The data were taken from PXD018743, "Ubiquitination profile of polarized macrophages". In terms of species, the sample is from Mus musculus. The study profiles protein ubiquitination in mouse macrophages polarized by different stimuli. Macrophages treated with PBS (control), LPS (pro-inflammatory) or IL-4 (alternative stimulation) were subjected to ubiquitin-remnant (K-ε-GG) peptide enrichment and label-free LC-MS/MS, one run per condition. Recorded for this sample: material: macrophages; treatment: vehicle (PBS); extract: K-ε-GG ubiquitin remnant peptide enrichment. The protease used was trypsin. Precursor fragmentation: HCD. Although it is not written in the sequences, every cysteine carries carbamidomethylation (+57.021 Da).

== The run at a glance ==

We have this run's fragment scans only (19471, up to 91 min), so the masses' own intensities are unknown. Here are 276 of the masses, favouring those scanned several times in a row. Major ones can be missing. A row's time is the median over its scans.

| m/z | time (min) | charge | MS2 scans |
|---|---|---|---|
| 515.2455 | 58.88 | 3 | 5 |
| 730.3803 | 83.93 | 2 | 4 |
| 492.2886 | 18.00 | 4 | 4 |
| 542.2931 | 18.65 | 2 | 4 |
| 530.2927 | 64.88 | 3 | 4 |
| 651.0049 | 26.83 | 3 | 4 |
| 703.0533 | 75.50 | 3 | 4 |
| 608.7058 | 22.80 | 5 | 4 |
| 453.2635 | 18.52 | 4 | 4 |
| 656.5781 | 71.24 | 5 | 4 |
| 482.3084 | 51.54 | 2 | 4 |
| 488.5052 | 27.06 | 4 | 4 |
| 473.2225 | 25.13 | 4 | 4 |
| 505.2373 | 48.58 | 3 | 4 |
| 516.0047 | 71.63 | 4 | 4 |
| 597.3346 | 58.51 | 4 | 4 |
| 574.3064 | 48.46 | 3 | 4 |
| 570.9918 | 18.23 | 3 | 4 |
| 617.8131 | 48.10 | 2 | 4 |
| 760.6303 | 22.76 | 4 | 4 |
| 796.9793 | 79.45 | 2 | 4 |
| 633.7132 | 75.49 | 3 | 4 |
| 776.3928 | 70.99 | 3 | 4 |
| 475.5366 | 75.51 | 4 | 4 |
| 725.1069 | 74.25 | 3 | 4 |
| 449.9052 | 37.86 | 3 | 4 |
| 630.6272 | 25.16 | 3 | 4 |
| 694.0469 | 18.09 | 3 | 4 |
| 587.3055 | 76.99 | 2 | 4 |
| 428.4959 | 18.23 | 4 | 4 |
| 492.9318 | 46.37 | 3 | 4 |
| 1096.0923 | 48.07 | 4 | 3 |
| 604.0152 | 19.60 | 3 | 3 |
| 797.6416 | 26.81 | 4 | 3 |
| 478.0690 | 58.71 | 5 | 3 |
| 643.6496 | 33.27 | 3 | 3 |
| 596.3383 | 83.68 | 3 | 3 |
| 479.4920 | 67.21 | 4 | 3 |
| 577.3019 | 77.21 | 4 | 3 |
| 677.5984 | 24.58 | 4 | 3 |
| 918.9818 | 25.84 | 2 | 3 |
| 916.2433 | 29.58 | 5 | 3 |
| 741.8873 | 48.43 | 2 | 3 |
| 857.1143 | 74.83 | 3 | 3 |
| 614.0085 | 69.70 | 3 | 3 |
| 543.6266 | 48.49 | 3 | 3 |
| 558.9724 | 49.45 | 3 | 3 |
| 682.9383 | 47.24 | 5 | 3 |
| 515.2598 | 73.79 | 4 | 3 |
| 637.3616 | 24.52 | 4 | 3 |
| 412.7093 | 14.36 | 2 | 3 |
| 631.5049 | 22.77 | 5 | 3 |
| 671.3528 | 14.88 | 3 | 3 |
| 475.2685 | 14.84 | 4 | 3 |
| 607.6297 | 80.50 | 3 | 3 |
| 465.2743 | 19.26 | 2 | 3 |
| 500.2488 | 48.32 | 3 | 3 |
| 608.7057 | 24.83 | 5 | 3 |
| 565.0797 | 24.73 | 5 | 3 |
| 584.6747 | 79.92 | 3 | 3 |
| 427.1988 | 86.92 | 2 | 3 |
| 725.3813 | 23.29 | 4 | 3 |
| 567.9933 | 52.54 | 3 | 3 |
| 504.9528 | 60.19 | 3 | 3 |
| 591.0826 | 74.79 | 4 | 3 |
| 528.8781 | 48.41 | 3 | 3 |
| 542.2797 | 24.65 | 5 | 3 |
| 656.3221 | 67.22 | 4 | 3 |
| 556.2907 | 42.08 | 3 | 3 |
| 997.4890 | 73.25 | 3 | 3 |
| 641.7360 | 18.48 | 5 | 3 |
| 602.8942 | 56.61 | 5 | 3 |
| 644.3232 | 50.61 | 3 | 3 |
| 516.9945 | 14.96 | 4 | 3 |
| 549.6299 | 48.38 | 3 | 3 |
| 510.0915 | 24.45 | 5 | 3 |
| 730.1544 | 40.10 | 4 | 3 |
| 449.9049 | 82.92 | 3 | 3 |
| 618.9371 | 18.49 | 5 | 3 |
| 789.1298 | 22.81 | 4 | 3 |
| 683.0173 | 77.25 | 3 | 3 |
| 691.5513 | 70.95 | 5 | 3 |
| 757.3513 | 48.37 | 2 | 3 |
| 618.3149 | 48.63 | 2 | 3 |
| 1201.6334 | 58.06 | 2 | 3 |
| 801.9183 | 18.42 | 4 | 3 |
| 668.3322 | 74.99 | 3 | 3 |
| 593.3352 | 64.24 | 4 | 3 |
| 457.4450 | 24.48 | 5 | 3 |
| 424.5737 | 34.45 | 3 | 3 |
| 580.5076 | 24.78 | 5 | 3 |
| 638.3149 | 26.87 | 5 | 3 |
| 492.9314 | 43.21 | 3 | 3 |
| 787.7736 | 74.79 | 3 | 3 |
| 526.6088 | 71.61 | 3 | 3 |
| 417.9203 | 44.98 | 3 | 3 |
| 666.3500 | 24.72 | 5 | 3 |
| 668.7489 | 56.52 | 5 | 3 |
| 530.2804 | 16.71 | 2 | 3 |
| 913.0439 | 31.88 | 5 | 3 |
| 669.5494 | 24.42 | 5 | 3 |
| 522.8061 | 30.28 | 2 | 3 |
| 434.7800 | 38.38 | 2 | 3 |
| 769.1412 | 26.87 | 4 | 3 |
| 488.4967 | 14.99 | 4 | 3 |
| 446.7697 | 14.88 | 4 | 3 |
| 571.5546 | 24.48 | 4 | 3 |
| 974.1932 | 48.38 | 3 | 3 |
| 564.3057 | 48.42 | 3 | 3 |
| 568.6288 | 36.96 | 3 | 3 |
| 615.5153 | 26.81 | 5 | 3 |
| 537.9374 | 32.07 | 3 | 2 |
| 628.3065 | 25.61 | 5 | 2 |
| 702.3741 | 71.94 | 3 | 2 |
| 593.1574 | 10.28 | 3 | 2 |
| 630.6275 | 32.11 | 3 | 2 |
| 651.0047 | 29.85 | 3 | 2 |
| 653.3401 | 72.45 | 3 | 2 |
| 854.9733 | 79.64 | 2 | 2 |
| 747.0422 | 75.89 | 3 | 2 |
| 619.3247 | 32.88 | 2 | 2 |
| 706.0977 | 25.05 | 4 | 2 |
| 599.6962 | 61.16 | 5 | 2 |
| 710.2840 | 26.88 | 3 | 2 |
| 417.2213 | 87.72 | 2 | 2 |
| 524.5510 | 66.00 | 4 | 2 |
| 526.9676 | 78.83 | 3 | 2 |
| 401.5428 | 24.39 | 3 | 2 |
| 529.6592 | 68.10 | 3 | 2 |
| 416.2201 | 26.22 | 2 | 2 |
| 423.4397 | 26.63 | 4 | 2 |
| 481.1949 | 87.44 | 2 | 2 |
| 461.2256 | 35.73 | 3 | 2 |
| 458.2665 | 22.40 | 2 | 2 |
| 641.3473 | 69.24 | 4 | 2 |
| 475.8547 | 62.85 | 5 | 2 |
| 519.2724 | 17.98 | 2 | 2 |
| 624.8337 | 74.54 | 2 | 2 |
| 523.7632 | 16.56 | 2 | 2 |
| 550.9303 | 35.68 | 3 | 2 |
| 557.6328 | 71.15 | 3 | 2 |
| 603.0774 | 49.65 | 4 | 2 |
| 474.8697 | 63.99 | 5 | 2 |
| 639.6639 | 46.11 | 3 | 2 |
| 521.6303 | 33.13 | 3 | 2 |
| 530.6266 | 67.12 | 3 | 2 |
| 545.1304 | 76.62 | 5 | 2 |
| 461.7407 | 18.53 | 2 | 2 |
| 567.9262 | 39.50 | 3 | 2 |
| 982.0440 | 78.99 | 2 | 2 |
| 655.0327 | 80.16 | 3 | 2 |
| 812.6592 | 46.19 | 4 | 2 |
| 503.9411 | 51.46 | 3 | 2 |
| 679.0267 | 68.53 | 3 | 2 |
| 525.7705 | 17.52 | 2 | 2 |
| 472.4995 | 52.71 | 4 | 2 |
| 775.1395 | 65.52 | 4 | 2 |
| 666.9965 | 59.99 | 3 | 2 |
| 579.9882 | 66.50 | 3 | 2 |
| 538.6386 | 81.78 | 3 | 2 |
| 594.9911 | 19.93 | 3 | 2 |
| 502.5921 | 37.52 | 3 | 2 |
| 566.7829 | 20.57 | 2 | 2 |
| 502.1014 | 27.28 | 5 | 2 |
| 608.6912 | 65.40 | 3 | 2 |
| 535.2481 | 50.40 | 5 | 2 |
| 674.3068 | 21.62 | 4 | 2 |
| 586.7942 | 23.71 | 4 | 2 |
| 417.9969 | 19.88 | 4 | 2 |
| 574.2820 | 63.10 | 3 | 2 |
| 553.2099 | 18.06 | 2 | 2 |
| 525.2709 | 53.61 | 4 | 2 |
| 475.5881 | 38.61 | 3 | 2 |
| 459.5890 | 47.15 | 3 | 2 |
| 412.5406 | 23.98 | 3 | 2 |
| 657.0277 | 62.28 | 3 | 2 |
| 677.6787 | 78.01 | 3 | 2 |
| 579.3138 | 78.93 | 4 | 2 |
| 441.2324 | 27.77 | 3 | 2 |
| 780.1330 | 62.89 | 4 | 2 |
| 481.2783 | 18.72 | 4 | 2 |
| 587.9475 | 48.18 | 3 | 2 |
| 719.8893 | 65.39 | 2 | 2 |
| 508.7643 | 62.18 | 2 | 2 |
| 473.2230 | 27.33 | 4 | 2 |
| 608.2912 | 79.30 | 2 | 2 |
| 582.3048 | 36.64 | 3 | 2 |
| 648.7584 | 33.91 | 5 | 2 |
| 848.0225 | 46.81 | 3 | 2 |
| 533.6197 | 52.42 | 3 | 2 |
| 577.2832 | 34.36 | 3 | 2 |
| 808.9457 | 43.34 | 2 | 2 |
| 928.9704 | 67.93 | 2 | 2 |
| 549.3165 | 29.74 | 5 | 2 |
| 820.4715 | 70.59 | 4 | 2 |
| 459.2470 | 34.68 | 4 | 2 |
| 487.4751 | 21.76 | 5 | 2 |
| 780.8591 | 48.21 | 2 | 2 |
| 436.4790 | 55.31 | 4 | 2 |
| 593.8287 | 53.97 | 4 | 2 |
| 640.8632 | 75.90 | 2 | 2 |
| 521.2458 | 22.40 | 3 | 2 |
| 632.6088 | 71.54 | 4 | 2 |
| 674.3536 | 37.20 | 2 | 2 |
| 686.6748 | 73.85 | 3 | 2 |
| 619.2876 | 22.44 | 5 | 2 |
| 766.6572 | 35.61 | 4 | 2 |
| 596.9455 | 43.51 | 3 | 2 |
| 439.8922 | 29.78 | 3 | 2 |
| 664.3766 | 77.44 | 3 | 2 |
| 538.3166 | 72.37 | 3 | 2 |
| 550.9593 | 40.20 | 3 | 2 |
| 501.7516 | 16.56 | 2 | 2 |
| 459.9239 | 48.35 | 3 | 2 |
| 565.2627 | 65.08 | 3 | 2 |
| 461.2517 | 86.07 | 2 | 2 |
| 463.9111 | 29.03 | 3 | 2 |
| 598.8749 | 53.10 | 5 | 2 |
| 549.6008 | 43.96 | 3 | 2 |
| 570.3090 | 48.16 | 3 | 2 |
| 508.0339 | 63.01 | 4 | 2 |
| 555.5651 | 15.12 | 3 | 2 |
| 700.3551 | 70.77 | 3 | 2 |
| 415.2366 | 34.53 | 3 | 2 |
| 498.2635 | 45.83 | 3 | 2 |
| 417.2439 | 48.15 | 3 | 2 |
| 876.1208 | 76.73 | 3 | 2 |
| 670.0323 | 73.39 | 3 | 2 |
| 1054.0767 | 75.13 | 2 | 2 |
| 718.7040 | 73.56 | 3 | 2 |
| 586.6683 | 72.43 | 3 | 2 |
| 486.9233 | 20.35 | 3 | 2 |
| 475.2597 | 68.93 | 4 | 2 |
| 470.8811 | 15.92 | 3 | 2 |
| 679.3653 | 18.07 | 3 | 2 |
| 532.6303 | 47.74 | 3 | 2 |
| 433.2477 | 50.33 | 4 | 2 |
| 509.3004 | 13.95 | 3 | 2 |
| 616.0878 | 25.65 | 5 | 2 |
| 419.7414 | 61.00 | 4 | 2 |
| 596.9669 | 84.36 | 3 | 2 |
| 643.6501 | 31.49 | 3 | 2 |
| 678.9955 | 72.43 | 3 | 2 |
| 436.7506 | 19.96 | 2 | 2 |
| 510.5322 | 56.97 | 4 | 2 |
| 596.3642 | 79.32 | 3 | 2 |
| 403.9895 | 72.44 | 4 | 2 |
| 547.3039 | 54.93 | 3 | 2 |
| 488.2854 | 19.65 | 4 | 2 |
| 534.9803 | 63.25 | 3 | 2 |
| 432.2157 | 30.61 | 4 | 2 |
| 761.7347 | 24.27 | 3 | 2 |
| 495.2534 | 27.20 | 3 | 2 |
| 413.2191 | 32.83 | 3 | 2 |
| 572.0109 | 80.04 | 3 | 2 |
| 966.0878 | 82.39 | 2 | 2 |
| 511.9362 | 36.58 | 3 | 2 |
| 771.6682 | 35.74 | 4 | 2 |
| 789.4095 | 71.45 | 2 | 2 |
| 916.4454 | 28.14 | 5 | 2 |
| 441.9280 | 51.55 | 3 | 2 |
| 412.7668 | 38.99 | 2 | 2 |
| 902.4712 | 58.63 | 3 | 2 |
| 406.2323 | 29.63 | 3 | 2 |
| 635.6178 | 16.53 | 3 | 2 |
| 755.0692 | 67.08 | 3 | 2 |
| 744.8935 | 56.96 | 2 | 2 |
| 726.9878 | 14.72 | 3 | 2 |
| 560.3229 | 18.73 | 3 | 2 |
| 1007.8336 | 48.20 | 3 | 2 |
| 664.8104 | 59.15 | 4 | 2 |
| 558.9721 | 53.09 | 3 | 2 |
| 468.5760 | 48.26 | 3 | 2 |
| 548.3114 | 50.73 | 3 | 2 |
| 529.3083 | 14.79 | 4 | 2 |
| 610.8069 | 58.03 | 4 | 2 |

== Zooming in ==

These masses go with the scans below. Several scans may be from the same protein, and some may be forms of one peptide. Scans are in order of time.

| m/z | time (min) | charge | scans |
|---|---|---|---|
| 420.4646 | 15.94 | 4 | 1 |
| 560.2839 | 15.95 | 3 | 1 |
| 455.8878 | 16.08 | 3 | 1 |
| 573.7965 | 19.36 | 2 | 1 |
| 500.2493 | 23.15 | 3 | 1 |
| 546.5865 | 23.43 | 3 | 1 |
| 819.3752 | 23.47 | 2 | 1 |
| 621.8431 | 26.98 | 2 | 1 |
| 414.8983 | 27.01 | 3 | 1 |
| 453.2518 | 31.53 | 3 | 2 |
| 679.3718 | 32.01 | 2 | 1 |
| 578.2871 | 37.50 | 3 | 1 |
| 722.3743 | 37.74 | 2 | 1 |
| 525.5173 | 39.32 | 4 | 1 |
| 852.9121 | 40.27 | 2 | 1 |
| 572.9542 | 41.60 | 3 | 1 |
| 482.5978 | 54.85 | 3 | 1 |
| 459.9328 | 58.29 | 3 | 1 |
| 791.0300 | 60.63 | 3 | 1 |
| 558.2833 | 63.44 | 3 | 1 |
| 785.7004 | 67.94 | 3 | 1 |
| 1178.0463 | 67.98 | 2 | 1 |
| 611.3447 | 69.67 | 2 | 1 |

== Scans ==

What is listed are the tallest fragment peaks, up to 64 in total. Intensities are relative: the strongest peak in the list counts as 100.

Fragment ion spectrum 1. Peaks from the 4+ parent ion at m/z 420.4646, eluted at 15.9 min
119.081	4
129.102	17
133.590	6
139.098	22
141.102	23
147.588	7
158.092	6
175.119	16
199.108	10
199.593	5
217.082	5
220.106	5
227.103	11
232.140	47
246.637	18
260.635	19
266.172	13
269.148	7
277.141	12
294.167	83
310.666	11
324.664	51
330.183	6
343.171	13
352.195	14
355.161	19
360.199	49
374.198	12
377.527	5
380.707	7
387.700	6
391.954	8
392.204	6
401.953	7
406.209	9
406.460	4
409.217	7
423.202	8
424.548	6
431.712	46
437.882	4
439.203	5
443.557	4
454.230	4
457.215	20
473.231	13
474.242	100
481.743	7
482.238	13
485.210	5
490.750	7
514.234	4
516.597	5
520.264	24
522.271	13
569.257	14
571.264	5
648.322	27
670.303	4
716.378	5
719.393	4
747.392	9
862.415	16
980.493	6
What it could be:
  RHPEQVDTK[+114.0429]NQGR 0.99
From: a variant or close relative of E3 ubiquitin-protein ligase MIB2 (Mib2, Q8R516)
Fragment assignments: [(175.12, "y1"), (232.14, "y2"), (360.20, "y3"), (474.24, "y4"), (716.38, "y5"), (409.22, "y6^2"), (294.17, "b2"), (147.59, "b2^2"), (520.26, "b4"), (260.64, "b4^2"), (648.32, "b5"), (324.66, "b5^2"), (747.39, "b6"), (374.20, "b6^2"), (862.42, "b7"), (431.71, "b7^2"), (482.24, "b8^2"), (158.09, "y1-NH3"), (343.17, "y3-NH3"), (457.22, "y4-NH3"), (277.14, "b2-NH3"), (423.20, "b7-NH3^2"), (473.23, "b8-H2O^2"), (266.17, "a2"), (719.39, "a6"), (199.11, "internal PE-CO"), (217.08, "internal DT"), (227.10, "internal PE"), (355.16, "internal PEQ"), (454.23, "internal PEQV"), (569.26, "internal PEQVD"), (670.30, "internal PEQVDT")]

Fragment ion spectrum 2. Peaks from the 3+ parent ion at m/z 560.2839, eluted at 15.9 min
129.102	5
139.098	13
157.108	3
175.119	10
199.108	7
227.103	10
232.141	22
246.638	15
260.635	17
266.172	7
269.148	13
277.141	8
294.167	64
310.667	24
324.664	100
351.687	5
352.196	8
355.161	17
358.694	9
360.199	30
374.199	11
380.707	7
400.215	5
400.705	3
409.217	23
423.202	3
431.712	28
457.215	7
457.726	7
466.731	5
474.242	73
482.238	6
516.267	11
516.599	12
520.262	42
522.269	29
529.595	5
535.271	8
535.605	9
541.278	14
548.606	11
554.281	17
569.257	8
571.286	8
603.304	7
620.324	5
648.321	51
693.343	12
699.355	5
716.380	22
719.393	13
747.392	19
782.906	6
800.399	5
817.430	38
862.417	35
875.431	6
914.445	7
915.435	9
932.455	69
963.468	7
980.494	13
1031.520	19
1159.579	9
Same neutral mass as scan 1, at another charge and at about the same time. Shared peaks include scan 1's b7^2, b8^2, y1, y2, y3, y4, y5 and y6^2.
What it could be:
  RHPEQVDTK[+114.0429]NQGR 0.99
From: a variant or close relative of E3 ubiquitin-protein ligase MIB2 (Mib2, Q8R516)
Fragment assignments: [(175.12, "y1"), (232.14, "y2"), (360.20, "y3"), (474.24, "y4"), (716.38, "y5"), (358.69, "y5^2"), (817.43, "y6"), (409.22, "y6^2"), (932.46, "y7"), (466.73, "y7^2"), (1031.52, "y8"), (516.27, "y8^2"), (1159.58, "y9"), (693.34, "y11^2"), (294.17, "b2"), (520.26, "b4"), (260.64, "b4^2"), (648.32, "b5"), (324.66, "b5^2"), (747.39, "b6"), (374.20, "b6^2"), (862.42, "b7"), (431.71, "b7^2"), (963.47, "b8"), (482.24, "b8^2"), (603.30, "b9^2"), (157.11, "y1-H2O"), (457.22, "y4-NH3"), (699.36, "y5-NH3"), (800.40, "y6-NH3"), (400.22, "y6-H2O^2"), (400.71, "y6-NH3^2"), (914.45, "y7-H2O"), (915.44, "y7-NH3"), (457.73, "y7-H2O^2"), (571.29, "y9-H2O^2"), (277.14, "b2-NH3"), (423.20, "b7-NH3^2"), (266.17, "a2"), (620.32, "a5"), (719.39, "a6"), (554.28, "p-H2O^3"), (199.11, "internal PE-CO"), (227.10, "internal PE"), (355.16, "internal PEQ"), (569.26, "internal PEQVD")]

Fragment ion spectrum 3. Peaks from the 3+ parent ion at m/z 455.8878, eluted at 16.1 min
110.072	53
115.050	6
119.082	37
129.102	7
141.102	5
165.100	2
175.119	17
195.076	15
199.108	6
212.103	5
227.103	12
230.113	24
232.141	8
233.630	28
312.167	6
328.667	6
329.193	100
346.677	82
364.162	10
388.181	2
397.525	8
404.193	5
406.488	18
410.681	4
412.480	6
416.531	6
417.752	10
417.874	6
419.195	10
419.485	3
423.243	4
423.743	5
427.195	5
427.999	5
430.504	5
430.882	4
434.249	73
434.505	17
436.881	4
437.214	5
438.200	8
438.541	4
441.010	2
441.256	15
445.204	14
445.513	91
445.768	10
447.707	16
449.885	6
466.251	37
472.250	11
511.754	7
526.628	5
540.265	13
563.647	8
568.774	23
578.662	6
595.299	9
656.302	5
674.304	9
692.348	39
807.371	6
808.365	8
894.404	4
What it could be:
  TQK[+114.0429]SDPEHPGR 0.99
From: E3 ubiquitin-protein ligase MIB2 (Mib2, Q8R516)
Fragment assignments: [(175.12, "y1"), (232.14, "y2"), (329.19, "y3"), (165.10, "y3^2"), (466.25, "y4"), (233.63, "y4^2"), (595.30, "y5"), (692.35, "y6"), (346.68, "y6^2"), (807.37, "y7"), (404.19, "y7^2"), (894.40, "y8"), (447.71, "y8^2"), (568.77, "y9^2"), (230.11, "b2"), (472.25, "b3"), (674.30, "b5"), (312.17, "y3-NH3"), (212.10, "b2-H2O"), (656.30, "b5-H2O"), (449.89, "p-H2O^3"), (199.11, "internal PE-CO"), (227.10, "internal PE"), (364.16, "internal PEH"), (427.20, "internal K[+114.0429]SD-H2O"), (445.20, "internal K[+114.0429]SD"), (110.07, "imm(H)")]

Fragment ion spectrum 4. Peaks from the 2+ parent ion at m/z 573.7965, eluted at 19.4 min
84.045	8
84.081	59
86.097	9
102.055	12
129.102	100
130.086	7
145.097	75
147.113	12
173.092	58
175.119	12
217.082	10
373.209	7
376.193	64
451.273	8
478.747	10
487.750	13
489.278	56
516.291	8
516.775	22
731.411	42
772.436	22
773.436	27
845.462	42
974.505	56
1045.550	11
What it could be:
  TAENK[+114.0429]LSNR 0.99
From: Exostosin-2 (Ext2, P70428)
Fragment assignments: [(175.12, "y1"), (376.19, "y3"), (489.28, "y4"), (731.41, "y5"), (845.46, "y6"), (974.51, "y7"), (487.75, "y7^2"), (1045.55, "y8"), (173.09, "b2"), (478.75, "y7-H2O^2"), (145.10, "a2"), (84.05, "imm(E-H2O)"), (86.10, "imm(L/I)"), (102.06, "imm(E)")]

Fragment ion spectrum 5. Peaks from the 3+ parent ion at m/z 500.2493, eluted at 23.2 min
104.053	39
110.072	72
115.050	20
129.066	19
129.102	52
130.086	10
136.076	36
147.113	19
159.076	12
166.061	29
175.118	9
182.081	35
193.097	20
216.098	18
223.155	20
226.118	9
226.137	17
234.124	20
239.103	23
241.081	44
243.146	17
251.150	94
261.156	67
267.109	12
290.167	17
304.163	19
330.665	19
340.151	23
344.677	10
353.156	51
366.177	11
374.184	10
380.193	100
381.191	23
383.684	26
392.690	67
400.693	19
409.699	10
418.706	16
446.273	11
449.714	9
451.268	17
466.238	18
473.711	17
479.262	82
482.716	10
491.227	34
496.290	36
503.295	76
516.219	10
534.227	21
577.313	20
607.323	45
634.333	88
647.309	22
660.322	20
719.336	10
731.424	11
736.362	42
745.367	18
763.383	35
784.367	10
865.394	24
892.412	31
What it could be:
  IHEVQEEMK[+114.0429]NK 0.99
From: Ubiquitin conjugation factor E4 B (Ube4b, Q9ES00)
Fragment assignments: [(147.11, "y1"), (261.16, "y2"), (503.30, "y3"), (634.33, "y4"), (763.38, "y5"), (892.41, "y6"), (251.15, "b2"), (380.19, "b3"), (479.26, "b4"), (607.32, "b5"), (304.16, "b5^2"), (736.36, "b6"), (865.39, "b7"), (129.10, "y1-H2O"), (130.09, "y1-NH3"), (243.15, "y2-H2O"), (745.37, "y5-H2O"), (719.34, "b6-NH3"), (223.16, "a2"), (451.27, "a4"), (267.11, "internal HE"), (366.18, "internal HEV"), (374.18, "internal MK[+114.0429]"), (104.05, "imm(M)"), (110.07, "imm(H)")]

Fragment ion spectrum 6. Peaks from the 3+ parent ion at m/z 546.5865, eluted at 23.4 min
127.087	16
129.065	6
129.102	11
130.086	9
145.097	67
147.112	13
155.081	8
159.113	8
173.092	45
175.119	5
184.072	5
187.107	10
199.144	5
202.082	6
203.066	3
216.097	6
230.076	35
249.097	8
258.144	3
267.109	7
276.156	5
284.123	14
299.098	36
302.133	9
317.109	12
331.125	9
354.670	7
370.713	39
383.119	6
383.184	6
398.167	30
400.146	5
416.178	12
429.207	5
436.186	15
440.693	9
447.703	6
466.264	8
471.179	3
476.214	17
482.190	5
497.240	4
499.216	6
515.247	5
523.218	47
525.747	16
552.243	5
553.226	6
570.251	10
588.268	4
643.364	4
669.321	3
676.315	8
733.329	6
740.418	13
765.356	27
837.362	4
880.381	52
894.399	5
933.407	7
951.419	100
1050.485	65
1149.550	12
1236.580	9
What it could be:
  ATNDSVVADK[+114.0429]SCEK 0.99
From: Proteasome subunit beta type-10 (Psmb10, O35955)
Fragment assignments: [(147.11, "y1"), (276.16, "y2"), (436.19, "y3"), (523.22, "y4"), (765.36, "y5"), (383.18, "y5^2"), (880.38, "y6"), (440.69, "y6^2"), (951.42, "y7"), (476.21, "y7^2"), (1050.49, "y8"), (525.75, "y8^2"), (1149.55, "y9"), (1236.58, "y10"), (676.32, "y11^2"), (733.33, "y12^2"), (173.09, "b2"), (588.27, "b6"), (129.10, "y1-H2O"), (130.09, "y1-NH3"), (258.14, "y2-H2O"), (933.41, "y7-H2O"), (155.08, "b2-H2O"), (471.18, "b5-H2O"), (570.25, "b6-H2O"), (669.32, "b7-H2O"), (145.10, "a2"), (159.11, "internal SV-CO"), (187.11, "internal SV"), (199.14, "internal VV"), (202.08, "internal ND-CO"), (203.07, "internal DS"), (216.10, "internal TN"), (230.08, "internal ND"), (284.12, "internal DSV-H2O"), (299.10, "internal NDS-H2O"), (302.13, "internal DSV"), (317.11, "internal NDS"), (331.13, "internal TND"), (416.18, "internal NDSV"), (429.21, "internal ADK[+114.0429]")]

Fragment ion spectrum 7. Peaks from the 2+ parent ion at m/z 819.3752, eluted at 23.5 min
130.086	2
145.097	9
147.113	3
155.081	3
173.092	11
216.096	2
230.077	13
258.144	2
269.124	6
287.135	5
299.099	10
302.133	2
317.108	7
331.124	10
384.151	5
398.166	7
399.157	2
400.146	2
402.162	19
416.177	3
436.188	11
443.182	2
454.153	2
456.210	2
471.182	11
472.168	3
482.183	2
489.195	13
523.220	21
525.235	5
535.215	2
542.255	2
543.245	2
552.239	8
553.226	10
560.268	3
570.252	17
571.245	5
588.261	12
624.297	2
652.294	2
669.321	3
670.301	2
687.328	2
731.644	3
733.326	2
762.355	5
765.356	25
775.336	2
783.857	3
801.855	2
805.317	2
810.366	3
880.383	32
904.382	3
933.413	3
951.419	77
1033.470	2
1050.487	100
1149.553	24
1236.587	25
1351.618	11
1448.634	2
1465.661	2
The same neutral mass as scan 6, in a different charge state and at about the same time. Recurring here: scan 6's y4, y5, y6, y7, y8, y9, y10 and y12^2.
What it could be:
  ATNDSVVADK[+114.0429]SCEK 0.99
From: Proteasome subunit beta type-10 (Psmb10, O35955)
Fragment assignments: [(147.11, "y1"), (436.19, "y3"), (523.22, "y4"), (765.36, "y5"), (880.38, "y6"), (951.42, "y7"), (1050.49, "y8"), (1149.55, "y9"), (1236.59, "y10"), (1351.62, "y11"), (1465.66, "y12"), (733.33, "y12^2"), (783.86, "y13^2"), (173.09, "b2"), (287.14, "b3"), (402.16, "b4"), (489.20, "b5"), (588.26, "b6"), (687.33, "b7"), (130.09, "y1-NH3"), (258.14, "y2-H2O"), (933.41, "y7-H2O"), (1033.47, "y8-NH3"), (1448.63, "y12-NH3"), (775.34, "y13-NH3^2"), (155.08, "b2-H2O"), (269.12, "b3-H2O"), (384.15, "b4-H2O"), (471.18, "b5-H2O"), (472.17, "b5-NH3"), (570.25, "b6-H2O"), (669.32, "b7-H2O"), (670.30, "b7-NH3"), (145.10, "a2"), (560.27, "a6"), (810.37, "p-H2O^2"), (216.10, "internal TN"), (230.08, "internal ND"), (299.10, "internal NDS-H2O"), (302.13, "internal DSV"), (317.11, "internal NDS"), (331.12, "internal TND"), (416.18, "internal NDSV")]

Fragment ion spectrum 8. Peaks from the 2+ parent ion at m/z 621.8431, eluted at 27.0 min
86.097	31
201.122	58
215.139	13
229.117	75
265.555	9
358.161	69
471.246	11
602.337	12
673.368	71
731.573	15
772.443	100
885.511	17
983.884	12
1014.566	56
What it could be:
  VEEIVAK[+114.0429]NAR 0.99
From: Ubiquitin conjugation factor E4 B (Ube4b, Q9ES00)
Fragment assignments: [(602.34, "y4"), (673.37, "y5"), (772.44, "y6"), (885.51, "y7"), (1014.57, "y8"), (229.12, "b2"), (358.16, "b3"), (471.25, "b4"), (201.12, "a2"), (86.10, "imm(L/I)")]

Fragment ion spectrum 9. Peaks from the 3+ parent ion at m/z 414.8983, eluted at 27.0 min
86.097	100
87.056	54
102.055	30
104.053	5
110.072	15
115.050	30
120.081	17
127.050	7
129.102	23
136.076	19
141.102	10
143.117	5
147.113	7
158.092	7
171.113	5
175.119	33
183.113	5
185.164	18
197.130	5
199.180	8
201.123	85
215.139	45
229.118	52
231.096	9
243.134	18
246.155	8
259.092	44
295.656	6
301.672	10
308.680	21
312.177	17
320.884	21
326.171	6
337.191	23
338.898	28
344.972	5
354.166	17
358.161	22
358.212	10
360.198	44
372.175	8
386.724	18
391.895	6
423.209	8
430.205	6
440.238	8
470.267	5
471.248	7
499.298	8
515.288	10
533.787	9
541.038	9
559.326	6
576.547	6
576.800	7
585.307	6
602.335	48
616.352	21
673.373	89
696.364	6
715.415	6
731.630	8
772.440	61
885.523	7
Same neutral mass as scan 8, in a different charge state and at about the same time. The peaks in common include that scan's b2, b3, b4, y4, y5, y6 and y7.
What it could be:
  VEEIVAK[+114.0429]NAR 0.99
From: Ubiquitin conjugation factor E4 B (Ube4b, Q9ES00)
Fragment assignments: [(175.12, "y1"), (246.16, "y2"), (360.20, "y3"), (602.34, "y4"), (301.67, "y4^2"), (673.37, "y5"), (337.19, "y5^2"), (772.44, "y6"), (386.72, "y6^2"), (885.52, "y7"), (229.12, "b2"), (358.16, "b3"), (471.25, "b4"), (158.09, "y1-NH3"), (585.31, "y4-NH3"), (201.12, "a2"), (143.12, "internal VA-CO"), (171.11, "internal VA"), (215.14, "internal EI-CO"), (231.10, "internal EE-CO"), (243.13, "internal EI"), (259.09, "internal EE"), (354.17, "internal EEI-H2O"), (372.18, "internal EEI"), (86.10, "imm(L/I)"), (87.06, "imm(N)"), (102.06, "imm(E)")]

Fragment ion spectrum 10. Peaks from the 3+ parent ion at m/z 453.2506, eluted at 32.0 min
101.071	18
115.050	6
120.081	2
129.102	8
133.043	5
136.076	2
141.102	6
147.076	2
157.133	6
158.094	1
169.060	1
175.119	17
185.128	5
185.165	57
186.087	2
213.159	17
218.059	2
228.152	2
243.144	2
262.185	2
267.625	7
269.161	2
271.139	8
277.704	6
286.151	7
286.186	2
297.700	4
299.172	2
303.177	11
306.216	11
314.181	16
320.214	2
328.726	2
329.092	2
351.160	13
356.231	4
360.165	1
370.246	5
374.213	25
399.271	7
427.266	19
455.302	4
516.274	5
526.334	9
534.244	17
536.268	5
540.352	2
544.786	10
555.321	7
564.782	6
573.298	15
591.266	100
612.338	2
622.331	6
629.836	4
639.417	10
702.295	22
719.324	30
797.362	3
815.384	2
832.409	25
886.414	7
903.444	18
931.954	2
What it could be:
  VLK[+114.0429]ALQGCAQR 0.99
From: E3 ubiquitin-protein ligase MIB2 (Mib2, Q8R516)
Fragment assignments: [(175.12, "y1"), (303.18, "y2"), (374.21, "y3"), (534.24, "y4"), (267.63, "y4^2"), (591.27, "y5"), (719.32, "y6"), (360.17, "y6^2"), (832.41, "y7"), (903.44, "y8"), (573.30, "y9^2"), (629.84, "y10^2"), (213.16, "b2"), (455.30, "b3"), (228.15, "b3^2"), (526.33, "b4"), (639.42, "b5"), (320.21, "b5^2"), (158.09, "y1-NH3"), (286.15, "y2-NH3"), (702.30, "y6-NH3"), (815.38, "y7-NH3"), (886.41, "y8-NH3"), (564.78, "y9-NH3^2"), (185.17, "a2"), (157.13, "internal AL-CO"), (185.13, "internal AL"), (186.09, "internal QG"), (218.06, "internal GC"), (286.19, "internal K[+114.0429]A-CO"), (299.17, "internal LQG"), (314.18, "internal K[+114.0429]A"), (356.23, "internal LK[+114.0429]"), (427.27, "internal LK[+114.0429]A"), (540.35, "internal LK[+114.0429]AL"), (555.32, "internal K[+114.0429]ALQ"), (101.07, "imm(Q)"), (133.04, "imm(C(cam))")]

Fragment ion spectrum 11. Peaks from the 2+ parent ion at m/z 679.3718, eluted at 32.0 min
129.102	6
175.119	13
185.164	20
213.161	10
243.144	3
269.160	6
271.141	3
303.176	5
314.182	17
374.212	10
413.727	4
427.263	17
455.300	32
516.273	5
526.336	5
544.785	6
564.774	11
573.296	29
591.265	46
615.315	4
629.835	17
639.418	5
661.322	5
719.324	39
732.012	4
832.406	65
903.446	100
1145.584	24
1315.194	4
The same neutral mass as scan 10, in a different charge state and at about the same time. The peaks in common include that scan's y2, y3, y5, y6, y7, y8, y9^2 and y10^2.
What it could be:
  VLK[+114.0429]ALQGCAQR 0.99
From: E3 ubiquitin-protein ligase MIB2 (Mib2, Q8R516)
Fragment assignments: [(175.12, "y1"), (303.18, "y2"), (374.21, "y3"), (591.27, "y5"), (719.32, "y6"), (832.41, "y7"), (903.45, "y8"), (1145.58, "y9"), (573.30, "y9^2"), (629.84, "y10^2"), (213.16, "b2"), (455.30, "b3"), (526.34, "b4"), (639.42, "b5"), (564.77, "y9-NH3^2"), (185.16, "a2"), (314.18, "internal K[+114.0429]A"), (427.26, "internal LK[+114.0429]A")]

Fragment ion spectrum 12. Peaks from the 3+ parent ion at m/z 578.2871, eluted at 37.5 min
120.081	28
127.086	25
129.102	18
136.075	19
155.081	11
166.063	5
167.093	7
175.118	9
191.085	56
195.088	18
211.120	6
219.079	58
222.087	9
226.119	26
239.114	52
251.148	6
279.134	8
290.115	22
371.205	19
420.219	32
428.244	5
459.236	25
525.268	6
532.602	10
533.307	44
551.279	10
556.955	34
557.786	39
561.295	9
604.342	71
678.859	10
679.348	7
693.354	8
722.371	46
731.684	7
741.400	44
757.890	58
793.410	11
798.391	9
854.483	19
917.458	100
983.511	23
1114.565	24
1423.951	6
What it could be:
  M[+15.9949]AASK[+114.0429]MELHALSTGR 0.99
From: Proteasome subunit beta type-10 (Psmb10, O35955)
Fragment assignments: [(175.12, "y1"), (420.22, "y4"), (533.31, "y5"), (604.34, "y6"), (741.40, "y7"), (371.21, "y7^2"), (854.48, "y8"), (1114.57, "y10"), (557.79, "y10^2"), (678.86, "y11^2"), (722.37, "y12^2"), (757.89, "y13^2"), (793.41, "y14^2"), (219.08, "b2"), (290.12, "b3"), (155.08, "b2-CH4SO"), (226.12, "b3-CH4SO"), (191.09, "a2"), (556.96, "p-CH4SO^3"), (251.15, "internal LH")]

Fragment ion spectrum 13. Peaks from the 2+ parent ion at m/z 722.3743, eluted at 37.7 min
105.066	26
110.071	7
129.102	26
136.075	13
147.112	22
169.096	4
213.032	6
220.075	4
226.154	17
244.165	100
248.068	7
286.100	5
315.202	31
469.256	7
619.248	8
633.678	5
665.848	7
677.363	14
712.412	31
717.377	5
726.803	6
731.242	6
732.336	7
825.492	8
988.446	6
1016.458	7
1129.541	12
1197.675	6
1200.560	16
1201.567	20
What it could be:
  SCEK[+114.0429]IHFIAPK 0.99
From: Proteasome subunit beta type-10 (Psmb10, O35955)
Fragment assignments: [(147.11, "y1"), (244.17, "y2"), (315.20, "y3"), (712.41, "y6"), (825.49, "y7"), (248.07, "b2"), (619.25, "b4"), (732.34, "b5"), (1016.46, "b7"), (1129.54, "b8"), (1200.56, "b9"), (129.10, "y1-H2O"), (226.15, "y2-H2O"), (220.08, "a2"), (169.10, "internal AP"), (469.26, "internal HFIA"), (110.07, "imm(H)"), (1201.57, "b9 isotope")]

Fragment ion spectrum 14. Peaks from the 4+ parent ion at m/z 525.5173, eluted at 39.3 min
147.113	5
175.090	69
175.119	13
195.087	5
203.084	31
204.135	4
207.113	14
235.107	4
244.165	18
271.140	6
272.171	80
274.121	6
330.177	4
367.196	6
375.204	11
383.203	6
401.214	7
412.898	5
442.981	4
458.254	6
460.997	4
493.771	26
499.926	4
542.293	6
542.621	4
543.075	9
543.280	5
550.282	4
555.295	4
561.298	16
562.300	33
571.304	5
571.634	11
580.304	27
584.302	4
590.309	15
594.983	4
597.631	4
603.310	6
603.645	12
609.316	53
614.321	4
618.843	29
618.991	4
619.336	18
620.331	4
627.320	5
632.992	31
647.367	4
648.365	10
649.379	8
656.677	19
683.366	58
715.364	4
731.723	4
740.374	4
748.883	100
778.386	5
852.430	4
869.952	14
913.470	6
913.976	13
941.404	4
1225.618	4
What it could be:
  MAASK[+114.0429]MELHALSTGREPR 0.99
From: Proteasome subunit beta type-10 (Psmb10, O35955)
Fragment assignments: [(175.12, "y1"), (272.17, "y2"), (401.21, "y3"), (458.25, "y8^2"), (493.77, "y9^2"), (562.30, "y10^2"), (375.20, "y10^3"), (618.84, "y11^2"), (412.90, "y11^3"), (683.37, "y12^2"), (748.88, "y13^2"), (869.95, "y14^2"), (580.30, "y14^3"), (913.47, "y15^2"), (609.32, "y15^3"), (632.99, "y16^3"), (656.68, "y17^3"), (203.08, "b2"), (274.12, "b3"), (383.20, "y3-H2O"), (740.37, "y13-NH3^2"), (175.09, "a2"), (330.18, "internal SK[+114.0429]"), (913.98, "y15^2 isotope")]

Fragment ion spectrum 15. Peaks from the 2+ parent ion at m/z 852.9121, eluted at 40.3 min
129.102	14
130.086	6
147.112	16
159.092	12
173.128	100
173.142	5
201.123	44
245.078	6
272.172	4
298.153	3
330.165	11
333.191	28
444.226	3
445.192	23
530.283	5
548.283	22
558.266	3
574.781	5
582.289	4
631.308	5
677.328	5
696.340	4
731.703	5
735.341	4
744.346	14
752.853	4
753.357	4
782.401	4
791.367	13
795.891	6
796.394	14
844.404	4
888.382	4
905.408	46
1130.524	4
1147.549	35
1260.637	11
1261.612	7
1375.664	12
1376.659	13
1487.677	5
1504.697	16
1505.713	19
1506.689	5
What it could be:
  TVEDLK[+114.0429]NNESQWK 0.99
From: Ubiquitin conjugation factor E4 B (Ube4b, Q9ES00)
Fragment assignments: [(147.11, "y1"), (333.19, "y2"), (548.28, "y4"), (677.33, "y5"), (791.37, "y6"), (905.41, "y7"), (1147.55, "y8"), (1260.64, "y9"), (1375.66, "y10"), (1504.70, "y11"), (752.85, "y11^2"), (201.12, "b2"), (330.17, "b3"), (445.19, "b4"), (129.10, "y1-H2O"), (130.09, "y1-NH3"), (444.23, "y3-NH3"), (888.38, "y7-NH3"), (1130.52, "y8-NH3"), (1487.68, "y11-NH3"), (744.35, "y11-NH3^2"), (782.40, "b6-H2O"), (173.13, "a2"), (844.40, "p-NH3^2"), (245.08, "internal ED"), (159.09, "imm(W)"), (753.36, "y11^2 isotope"), (1376.66, "y10 isotope"), (1505.71, "y11 isotope")]

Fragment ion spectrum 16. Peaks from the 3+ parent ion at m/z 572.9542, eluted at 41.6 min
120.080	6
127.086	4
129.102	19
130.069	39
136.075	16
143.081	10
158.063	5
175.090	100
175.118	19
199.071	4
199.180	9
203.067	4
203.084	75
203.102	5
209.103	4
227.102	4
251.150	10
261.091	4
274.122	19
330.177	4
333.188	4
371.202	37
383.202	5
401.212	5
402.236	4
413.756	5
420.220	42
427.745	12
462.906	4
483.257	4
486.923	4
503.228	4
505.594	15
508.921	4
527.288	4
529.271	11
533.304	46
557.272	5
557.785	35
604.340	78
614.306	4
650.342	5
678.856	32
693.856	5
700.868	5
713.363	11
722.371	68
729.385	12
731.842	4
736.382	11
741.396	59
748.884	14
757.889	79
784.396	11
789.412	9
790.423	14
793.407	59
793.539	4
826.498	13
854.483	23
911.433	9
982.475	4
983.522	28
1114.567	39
Against scan 12, the neutral mass is about 16.00 Da lighter. The peaks in common include that scan's y7^2, y8, y10, y10^2, y11^2, y12^2, y13^2 and y14^2. Shifted by that mass: scan 12's b2 to 203.08, b3 to 274.12.
What it could be:
  MAASK[+114.0429]MELHALSTGR 0.99
From: Proteasome subunit beta type-10 (Psmb10, O35955)
Fragment assignments: [(175.12, "y1"), (333.19, "y3"), (420.22, "y4"), (533.30, "y5"), (604.34, "y6"), (741.40, "y7"), (371.20, "y7^2"), (854.48, "y8"), (427.75, "y8^2"), (983.52, "y9"), (1114.57, "y10"), (557.79, "y10^2"), (678.86, "y11^2"), (722.37, "y12^2"), (757.89, "y13^2"), (505.59, "y13^3"), (793.41, "y14^2"), (529.27, "y14^3"), (203.08, "b2"), (274.12, "b3"), (483.26, "y9-H2O^2"), (713.36, "y12-H2O^2"), (748.88, "y13-H2O^2"), (784.40, "y14-H2O^2"), (175.09, "a2"), (143.08, "internal AA"), (209.10, "internal HA"), (251.15, "internal LH"), (261.09, "internal ME"), (330.18, "internal SK[+114.0429]"), (383.20, "internal ASK[+114.0429]-H2O"), (401.21, "internal ASK[+114.0429]"), (503.23, "internal K[+114.0429]ME")]

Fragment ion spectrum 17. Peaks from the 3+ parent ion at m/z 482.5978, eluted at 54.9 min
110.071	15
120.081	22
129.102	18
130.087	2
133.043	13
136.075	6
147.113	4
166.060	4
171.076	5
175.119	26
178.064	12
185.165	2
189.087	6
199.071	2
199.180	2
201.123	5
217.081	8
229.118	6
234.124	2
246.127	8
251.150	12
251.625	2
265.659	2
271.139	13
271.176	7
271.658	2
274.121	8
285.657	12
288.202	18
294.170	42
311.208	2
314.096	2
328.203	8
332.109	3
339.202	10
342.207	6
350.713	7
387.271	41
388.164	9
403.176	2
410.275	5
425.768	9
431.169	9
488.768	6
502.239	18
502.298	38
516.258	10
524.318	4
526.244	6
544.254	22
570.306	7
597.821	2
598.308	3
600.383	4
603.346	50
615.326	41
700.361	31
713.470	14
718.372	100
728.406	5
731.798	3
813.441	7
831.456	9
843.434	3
What it could be:
  VK[+114.0429]CLLDTDVLR 0.99
From: E3 ubiquitin-protein ligase MIB2 (Mib2, Q8R516)
Fragment assignments: [(175.12, "y1"), (288.20, "y2"), (387.27, "y3"), (502.30, "y4"), (603.35, "y5"), (718.37, "y6"), (831.46, "y7"), (502.24, "b3"), (251.63, "b3^2"), (615.33, "b4"), (728.41, "b5"), (843.43, "b6"), (271.18, "y2-NH3"), (700.36, "y6-H2O"), (813.44, "y7-H2O"), (189.09, "internal DT-CO"), (199.07, "internal DT-H2O"), (201.12, "internal LD-CO"), (217.08, "internal DT"), (229.12, "internal LD"), (246.13, "internal CL-CO"), (274.12, "internal CL"), (314.10, "internal DTD-H2O"), (332.11, "internal DTD"), (403.18, "internal K[+114.0429]C"), (516.26, "internal K[+114.0429]CL"), (133.04, "imm(C(cam))")]

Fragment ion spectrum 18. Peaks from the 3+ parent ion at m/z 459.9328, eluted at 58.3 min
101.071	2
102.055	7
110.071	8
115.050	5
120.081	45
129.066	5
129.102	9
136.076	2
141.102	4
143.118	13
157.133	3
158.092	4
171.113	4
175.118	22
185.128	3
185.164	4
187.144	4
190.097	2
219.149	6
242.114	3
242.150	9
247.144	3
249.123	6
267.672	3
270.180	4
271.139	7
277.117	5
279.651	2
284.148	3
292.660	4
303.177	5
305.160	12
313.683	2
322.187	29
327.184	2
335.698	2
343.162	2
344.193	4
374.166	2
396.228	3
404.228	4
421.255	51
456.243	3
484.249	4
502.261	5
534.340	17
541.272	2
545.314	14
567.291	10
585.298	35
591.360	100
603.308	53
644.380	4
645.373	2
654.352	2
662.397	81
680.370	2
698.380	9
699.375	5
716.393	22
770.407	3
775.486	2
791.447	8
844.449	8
What it could be:
  K[+114.0429]TGTTIAGLVFR 0.99
From: Proteasome subunit beta type-10 (Psmb10, O35955)
Fragment assignments: [(175.12, "y1"), (322.19, "y2"), (421.26, "y3"), (534.34, "y4"), (267.67, "y4^2"), (591.36, "y5"), (662.40, "y6"), (775.49, "y7"), (344.19, "b2"), (502.26, "b4"), (603.31, "b5"), (716.39, "b6"), (844.45, "b8"), (158.09, "y1-NH3"), (305.16, "y2-NH3"), (404.23, "y3-NH3"), (645.37, "y6-NH3"), (484.25, "b4-H2O"), (585.30, "b5-H2O"), (698.38, "b6-H2O"), (770.41, "b7-NH3"), (101.07, "internal AG-CO"), (129.07, "internal AG"), (143.12, "internal GL-CO"), (157.13, "internal IA-CO"), (171.11, "internal GL"), (185.13, "internal IA"), (219.15, "internal VF-CO"), (242.15, "internal IAG"), (247.14, "internal VF"), (270.18, "internal GLV"), (120.08, "imm(F)")]

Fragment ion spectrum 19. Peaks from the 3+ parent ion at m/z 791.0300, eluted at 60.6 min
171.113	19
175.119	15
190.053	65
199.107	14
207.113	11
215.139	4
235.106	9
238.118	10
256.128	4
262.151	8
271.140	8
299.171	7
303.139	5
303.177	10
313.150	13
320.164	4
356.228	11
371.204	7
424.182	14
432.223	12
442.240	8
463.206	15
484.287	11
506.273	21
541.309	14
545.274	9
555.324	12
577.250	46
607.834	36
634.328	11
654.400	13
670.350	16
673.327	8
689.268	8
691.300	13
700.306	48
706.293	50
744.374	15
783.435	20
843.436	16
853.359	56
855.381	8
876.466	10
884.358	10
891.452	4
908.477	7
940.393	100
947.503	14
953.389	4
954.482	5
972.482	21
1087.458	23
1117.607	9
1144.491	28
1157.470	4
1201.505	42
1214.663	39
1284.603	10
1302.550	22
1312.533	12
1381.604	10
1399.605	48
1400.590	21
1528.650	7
What it could be:
  [+42.0106]-M[+15.9949]LK[+114.0429]QAVEPTGGFSFENCQR 0.99
From: Proteasome subunit beta type-10 (Psmb10, O35955)
Fragment assignments: [(175.12, "y1"), (303.18, "y2"), (463.21, "y3"), (577.25, "y4"), (706.29, "y5"), (853.36, "y6"), (940.39, "y7"), (1087.46, "y8"), (1144.49, "y9"), (1201.51, "y10"), (1302.55, "y11"), (1399.61, "y12"), (700.31, "y12^2"), (1528.65, "y13"), (190.05, "b1"), (303.14, "b2"), (545.27, "b3"), (673.33, "b4"), (744.37, "b5"), (843.44, "b6"), (972.48, "b7"), (689.27, "y5-NH3"), (1381.60, "y12-H2O"), (691.30, "y12-H2O^2"), (908.48, "b7-CH4SO"), (171.11, "internal AV"), (199.11, "internal PT"), (207.11, "internal FS-CO"), (235.11, "internal FS"), (238.12, "internal PTG-H2O"), (256.13, "internal PTG"), (299.17, "internal QAV"), (313.15, "internal PTGG"), (356.23, "internal LK[+114.0429]"), (371.20, "internal K[+114.0429]Q"), (442.24, "internal K[+114.0429]QA"), (484.29, "internal LK[+114.0429]Q"), (541.31, "internal K[+114.0429]QAV"), (555.32, "internal LK[+114.0429]QA")]

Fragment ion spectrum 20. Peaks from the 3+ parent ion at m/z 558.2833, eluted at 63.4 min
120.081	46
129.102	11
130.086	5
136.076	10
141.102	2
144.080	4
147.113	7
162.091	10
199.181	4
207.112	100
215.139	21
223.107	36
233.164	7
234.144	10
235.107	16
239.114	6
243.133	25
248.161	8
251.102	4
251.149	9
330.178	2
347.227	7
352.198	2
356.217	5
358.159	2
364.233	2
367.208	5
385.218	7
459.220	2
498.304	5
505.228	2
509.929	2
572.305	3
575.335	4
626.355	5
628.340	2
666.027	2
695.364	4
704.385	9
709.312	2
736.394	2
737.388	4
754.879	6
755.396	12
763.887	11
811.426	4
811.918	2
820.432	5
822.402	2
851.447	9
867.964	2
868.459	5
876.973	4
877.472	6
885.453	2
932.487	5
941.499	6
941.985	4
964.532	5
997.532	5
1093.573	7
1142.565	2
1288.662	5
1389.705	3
What it could be:
  SYSK[+114.0429]ELFEEVISK 0.99
From: Ubiquitin conjugation factor E4 B (Ube4b, Q9ES00)
Fragment assignments: [(147.11, "y1"), (234.14, "y2"), (347.23, "y3"), (575.34, "y5"), (704.39, "y6"), (851.45, "y7"), (964.53, "y8"), (1093.57, "y9"), (251.10, "b2"), (709.31, "b5"), (822.40, "b6"), (129.10, "y1-H2O"), (130.09, "y1-NH3"), (215.14, "y4-NH3^2"), (223.11, "a2"), (358.16, "internal EEV"), (459.22, "internal SK[+114.0429]E"), (505.23, "internal FEEV"), (572.31, "internal SK[+114.0429]EL"), (120.08, "imm(F)"), (136.08, "imm(Y)")]

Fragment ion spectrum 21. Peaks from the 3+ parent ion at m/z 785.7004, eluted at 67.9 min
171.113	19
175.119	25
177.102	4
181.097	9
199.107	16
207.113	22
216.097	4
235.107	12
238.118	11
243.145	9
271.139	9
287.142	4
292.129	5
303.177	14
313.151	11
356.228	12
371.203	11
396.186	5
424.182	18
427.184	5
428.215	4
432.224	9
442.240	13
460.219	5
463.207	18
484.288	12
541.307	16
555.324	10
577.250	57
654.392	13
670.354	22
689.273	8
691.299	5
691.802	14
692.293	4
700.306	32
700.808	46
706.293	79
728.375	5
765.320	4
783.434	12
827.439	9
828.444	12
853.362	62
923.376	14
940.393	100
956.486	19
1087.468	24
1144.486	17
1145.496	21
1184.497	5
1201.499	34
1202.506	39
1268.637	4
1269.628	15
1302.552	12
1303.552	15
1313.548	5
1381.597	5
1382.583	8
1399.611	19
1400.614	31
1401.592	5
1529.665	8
Against scan 19, this peptide measures about 15.99 Da lighter. Shared peaks include scan 19's y6, y7, y8, y9, y10, y11, y12 and y12^2. Shifted by that mass: that scan's b5 to 728.38, b6 to 827.44, b7 to 956.49.
What it could be:
  [+42.0106]-MLK[+114.0429]QAVEPTGGFSFENCQR 0.99
From: Proteasome subunit beta type-10 (Psmb10, O35955)
Fragment assignments: [(175.12, "y1"), (303.18, "y2"), (463.21, "y3"), (577.25, "y4"), (706.29, "y5"), (853.36, "y6"), (427.18, "y6^2"), (940.39, "y7"), (1087.47, "y8"), (1144.49, "y9"), (1201.50, "y10"), (1302.55, "y11"), (1399.61, "y12"), (700.31, "y12^2"), (287.14, "b2"), (728.38, "b5"), (827.44, "b6"), (956.49, "b7"), (1268.64, "b11"), (689.27, "y5-NH3"), (1381.60, "y12-H2O"), (1382.58, "y12-NH3"), (691.30, "y12-H2O^2"), (171.11, "internal AV"), (181.10, "internal PT-H2O"), (199.11, "internal PT"), (207.11, "internal FS-CO"), (216.10, "internal TGG"), (235.11, "internal FS"), (292.13, "internal GFS"), (313.15, "internal PTGG"), (356.23, "internal LK[+114.0429]"), (371.20, "internal K[+114.0429]Q"), (428.22, "internal QAVE"), (442.24, "internal K[+114.0429]QA"), (460.22, "internal PTGGF"), (484.29, "internal LK[+114.0429]Q"), (541.31, "internal K[+114.0429]QAV"), (555.32, "internal LK[+114.0429]QA"), (700.81, "y12^2 isotope"), (1145.50, "y9 isotope"), (1202.51, "y10 isotope"), (1303.55, "y11 isotope"), (1400.61, "y12 isotope")]

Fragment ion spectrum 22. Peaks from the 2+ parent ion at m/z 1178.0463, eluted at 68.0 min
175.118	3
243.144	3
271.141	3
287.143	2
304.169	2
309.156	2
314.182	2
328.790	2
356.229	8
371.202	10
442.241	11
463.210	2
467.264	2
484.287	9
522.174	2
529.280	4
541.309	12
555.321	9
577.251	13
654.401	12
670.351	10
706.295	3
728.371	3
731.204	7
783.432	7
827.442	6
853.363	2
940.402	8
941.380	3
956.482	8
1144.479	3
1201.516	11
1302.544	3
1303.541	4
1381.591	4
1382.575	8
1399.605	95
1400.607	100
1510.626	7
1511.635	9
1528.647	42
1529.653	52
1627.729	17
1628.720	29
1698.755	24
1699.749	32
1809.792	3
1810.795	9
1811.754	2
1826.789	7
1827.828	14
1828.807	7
Same neutral mass as scan 21, in a different charge state and at about the same time. Recurring here: scan 21's y4, y5, y6, y7, y9, y10, y11 and y12.
What it could be:
  [+42.0106]-MLK[+114.0429]QAVEPTGGFSFENCQR 0.99
From: Proteasome subunit beta type-10 (Psmb10, O35955)
Fragment assignments: [(175.12, "y1"), (463.21, "y3"), (577.25, "y4"), (706.30, "y5"), (853.36, "y6"), (940.40, "y7"), (1144.48, "y9"), (1201.52, "y10"), (1302.54, "y11"), (1399.61, "y12"), (1528.65, "y13"), (1627.73, "y14"), (1698.76, "y15"), (1826.79, "y16"), (287.14, "b2"), (529.28, "b3"), (728.37, "b5"), (827.44, "b6"), (956.48, "b7"), (1381.59, "y12-H2O"), (1382.58, "y12-NH3"), (1510.63, "y13-H2O"), (1511.64, "y13-NH3"), (1809.79, "y16-NH3"), (356.23, "internal LK[+114.0429]"), (371.20, "internal K[+114.0429]Q"), (442.24, "internal K[+114.0429]QA"), (484.29, "internal LK[+114.0429]Q"), (541.31, "internal K[+114.0429]QAV"), (555.32, "internal LK[+114.0429]QA"), (1303.54, "y11 isotope"), (1400.61, "y12 isotope"), (1529.65, "y13 isotope"), (1628.72, "y14 isotope"), (1699.75, "y15 isotope")]

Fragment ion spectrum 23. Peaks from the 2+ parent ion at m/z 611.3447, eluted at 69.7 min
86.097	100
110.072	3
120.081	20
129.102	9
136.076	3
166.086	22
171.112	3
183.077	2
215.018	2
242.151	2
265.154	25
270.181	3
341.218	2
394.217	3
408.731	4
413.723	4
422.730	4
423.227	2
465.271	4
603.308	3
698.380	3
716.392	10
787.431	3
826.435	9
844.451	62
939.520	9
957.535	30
Against scan 18, this peptide measures about 156.10 Da lighter. Shared peaks include that scan's b5, b6 and b8. Moved by the same mass: scan 18's y2 to 166.09 (y1 here), y3 to 265.15 (y2 here).
What it could be:
  K[+114.0429]TGTTIAGLVF 0.99
From: Proteasome subunit beta type-10 (Psmb10, O35955)
Fragment assignments: [(166.09, "y1"), (265.15, "y2"), (603.31, "b5"), (716.39, "b6"), (787.43, "b7"), (394.22, "b7^2"), (844.45, "b8"), (422.73, "b8^2"), (957.54, "b9"), (698.38, "b6-H2O"), (826.44, "b8-H2O"), (413.72, "b8-H2O^2"), (939.52, "b9-H2O"), (171.11, "internal GL"), (242.15, "internal IAG"), (270.18, "internal GLV"), (341.22, "internal AGLV"), (86.10, "imm(L/I)"), (120.08, "imm(F)")]

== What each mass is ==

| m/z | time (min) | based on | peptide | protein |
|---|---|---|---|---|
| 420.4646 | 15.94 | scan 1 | RHPEQVDTK[+114.0429]NQGR | a variant or close relative of Mib2 |
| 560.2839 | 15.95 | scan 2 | RHPEQVDTK[+114.0429]NQGR | a variant or close relative of Mib2 |
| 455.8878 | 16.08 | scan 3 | TQK[+114.0429]SDPEHPGR | Mib2 |
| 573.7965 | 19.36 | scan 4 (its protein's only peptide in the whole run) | TAENK[+114.0429]LSNR | Ext2 (rests on one peptide) |
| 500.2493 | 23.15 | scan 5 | IHEVQEEMK[+114.0429]NK | Ube4b |
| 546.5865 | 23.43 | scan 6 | ATNDSVVADK[+114.0429]SCEK | Psmb10 |
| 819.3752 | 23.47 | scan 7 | ATNDSVVADK[+114.0429]SCEK | Psmb10 |
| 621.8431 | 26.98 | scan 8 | VEEIVAK[+114.0429]NAR | Ube4b |
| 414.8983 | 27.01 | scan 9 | VEEIVAK[+114.0429]NAR | Ube4b |
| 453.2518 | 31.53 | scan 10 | VLK[+114.0429]ALQGCAQR | Mib2 |
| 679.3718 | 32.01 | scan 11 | VLK[+114.0429]ALQGCAQR | Mib2 |
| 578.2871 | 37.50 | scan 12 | M[+15.9949]AASK[+114.0429]MELHALSTGR | Psmb10 |
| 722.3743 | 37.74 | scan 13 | SCEK[+114.0429]IHFIAPK | Psmb10 |
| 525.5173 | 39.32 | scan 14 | MAASK[+114.0429]MELHALSTGREPR | Psmb10 |
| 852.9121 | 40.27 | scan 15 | TVEDLK[+114.0429]NNESQWK | Ube4b |
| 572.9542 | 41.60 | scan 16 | MAASK[+114.0429]MELHALSTGR | Psmb10 |
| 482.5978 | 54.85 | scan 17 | VK[+114.0429]CLLDTDVLR | Mib2 |
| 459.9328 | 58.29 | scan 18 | K[+114.0429]TGTTIAGLVFR | Psmb10 |
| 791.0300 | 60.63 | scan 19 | [+42.0106]-M[+15.9949]LK[+114.0429]QAVEPTGGFSFENCQR | Psmb10 |
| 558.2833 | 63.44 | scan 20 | SYSK[+114.0429]ELFEEVISK | Ube4b |
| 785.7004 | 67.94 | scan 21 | [+42.0106]-MLK[+114.0429]QAVEPTGGFSFENCQR | Psmb10 |
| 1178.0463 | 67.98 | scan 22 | [+42.0106]-MLK[+114.0429]QAVEPTGGFSFENCQR | Psmb10 |
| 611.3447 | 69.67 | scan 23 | K[+114.0429]TGTTIAGLVF | Psmb10 |

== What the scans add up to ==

- Scans 1, 2, 3, 10, 11 and 17: 4 peptides of E3 ubiquitin-protein ligase MIB2 (Mib2, Q8R516) or of its close relatives.
- Scans 5, 8, 9, 15 and 20: 4 peptides of Ubiquitin conjugation factor E4 B (Ube4b, Q9ES00). These scans cover residues 660-672, 919-929, 1048-1060 and 1082-1091 of its 1173 residues.
- Scans 6, 7, 12, 13, 14, 16, 18, 19, 21, 22 and 23: 7 peptides of Proteasome subunit beta type-10 (Psmb10, O35955). These scans cover residues 1-19, 37-48, 59-79 and 97-114 of its 273 residues.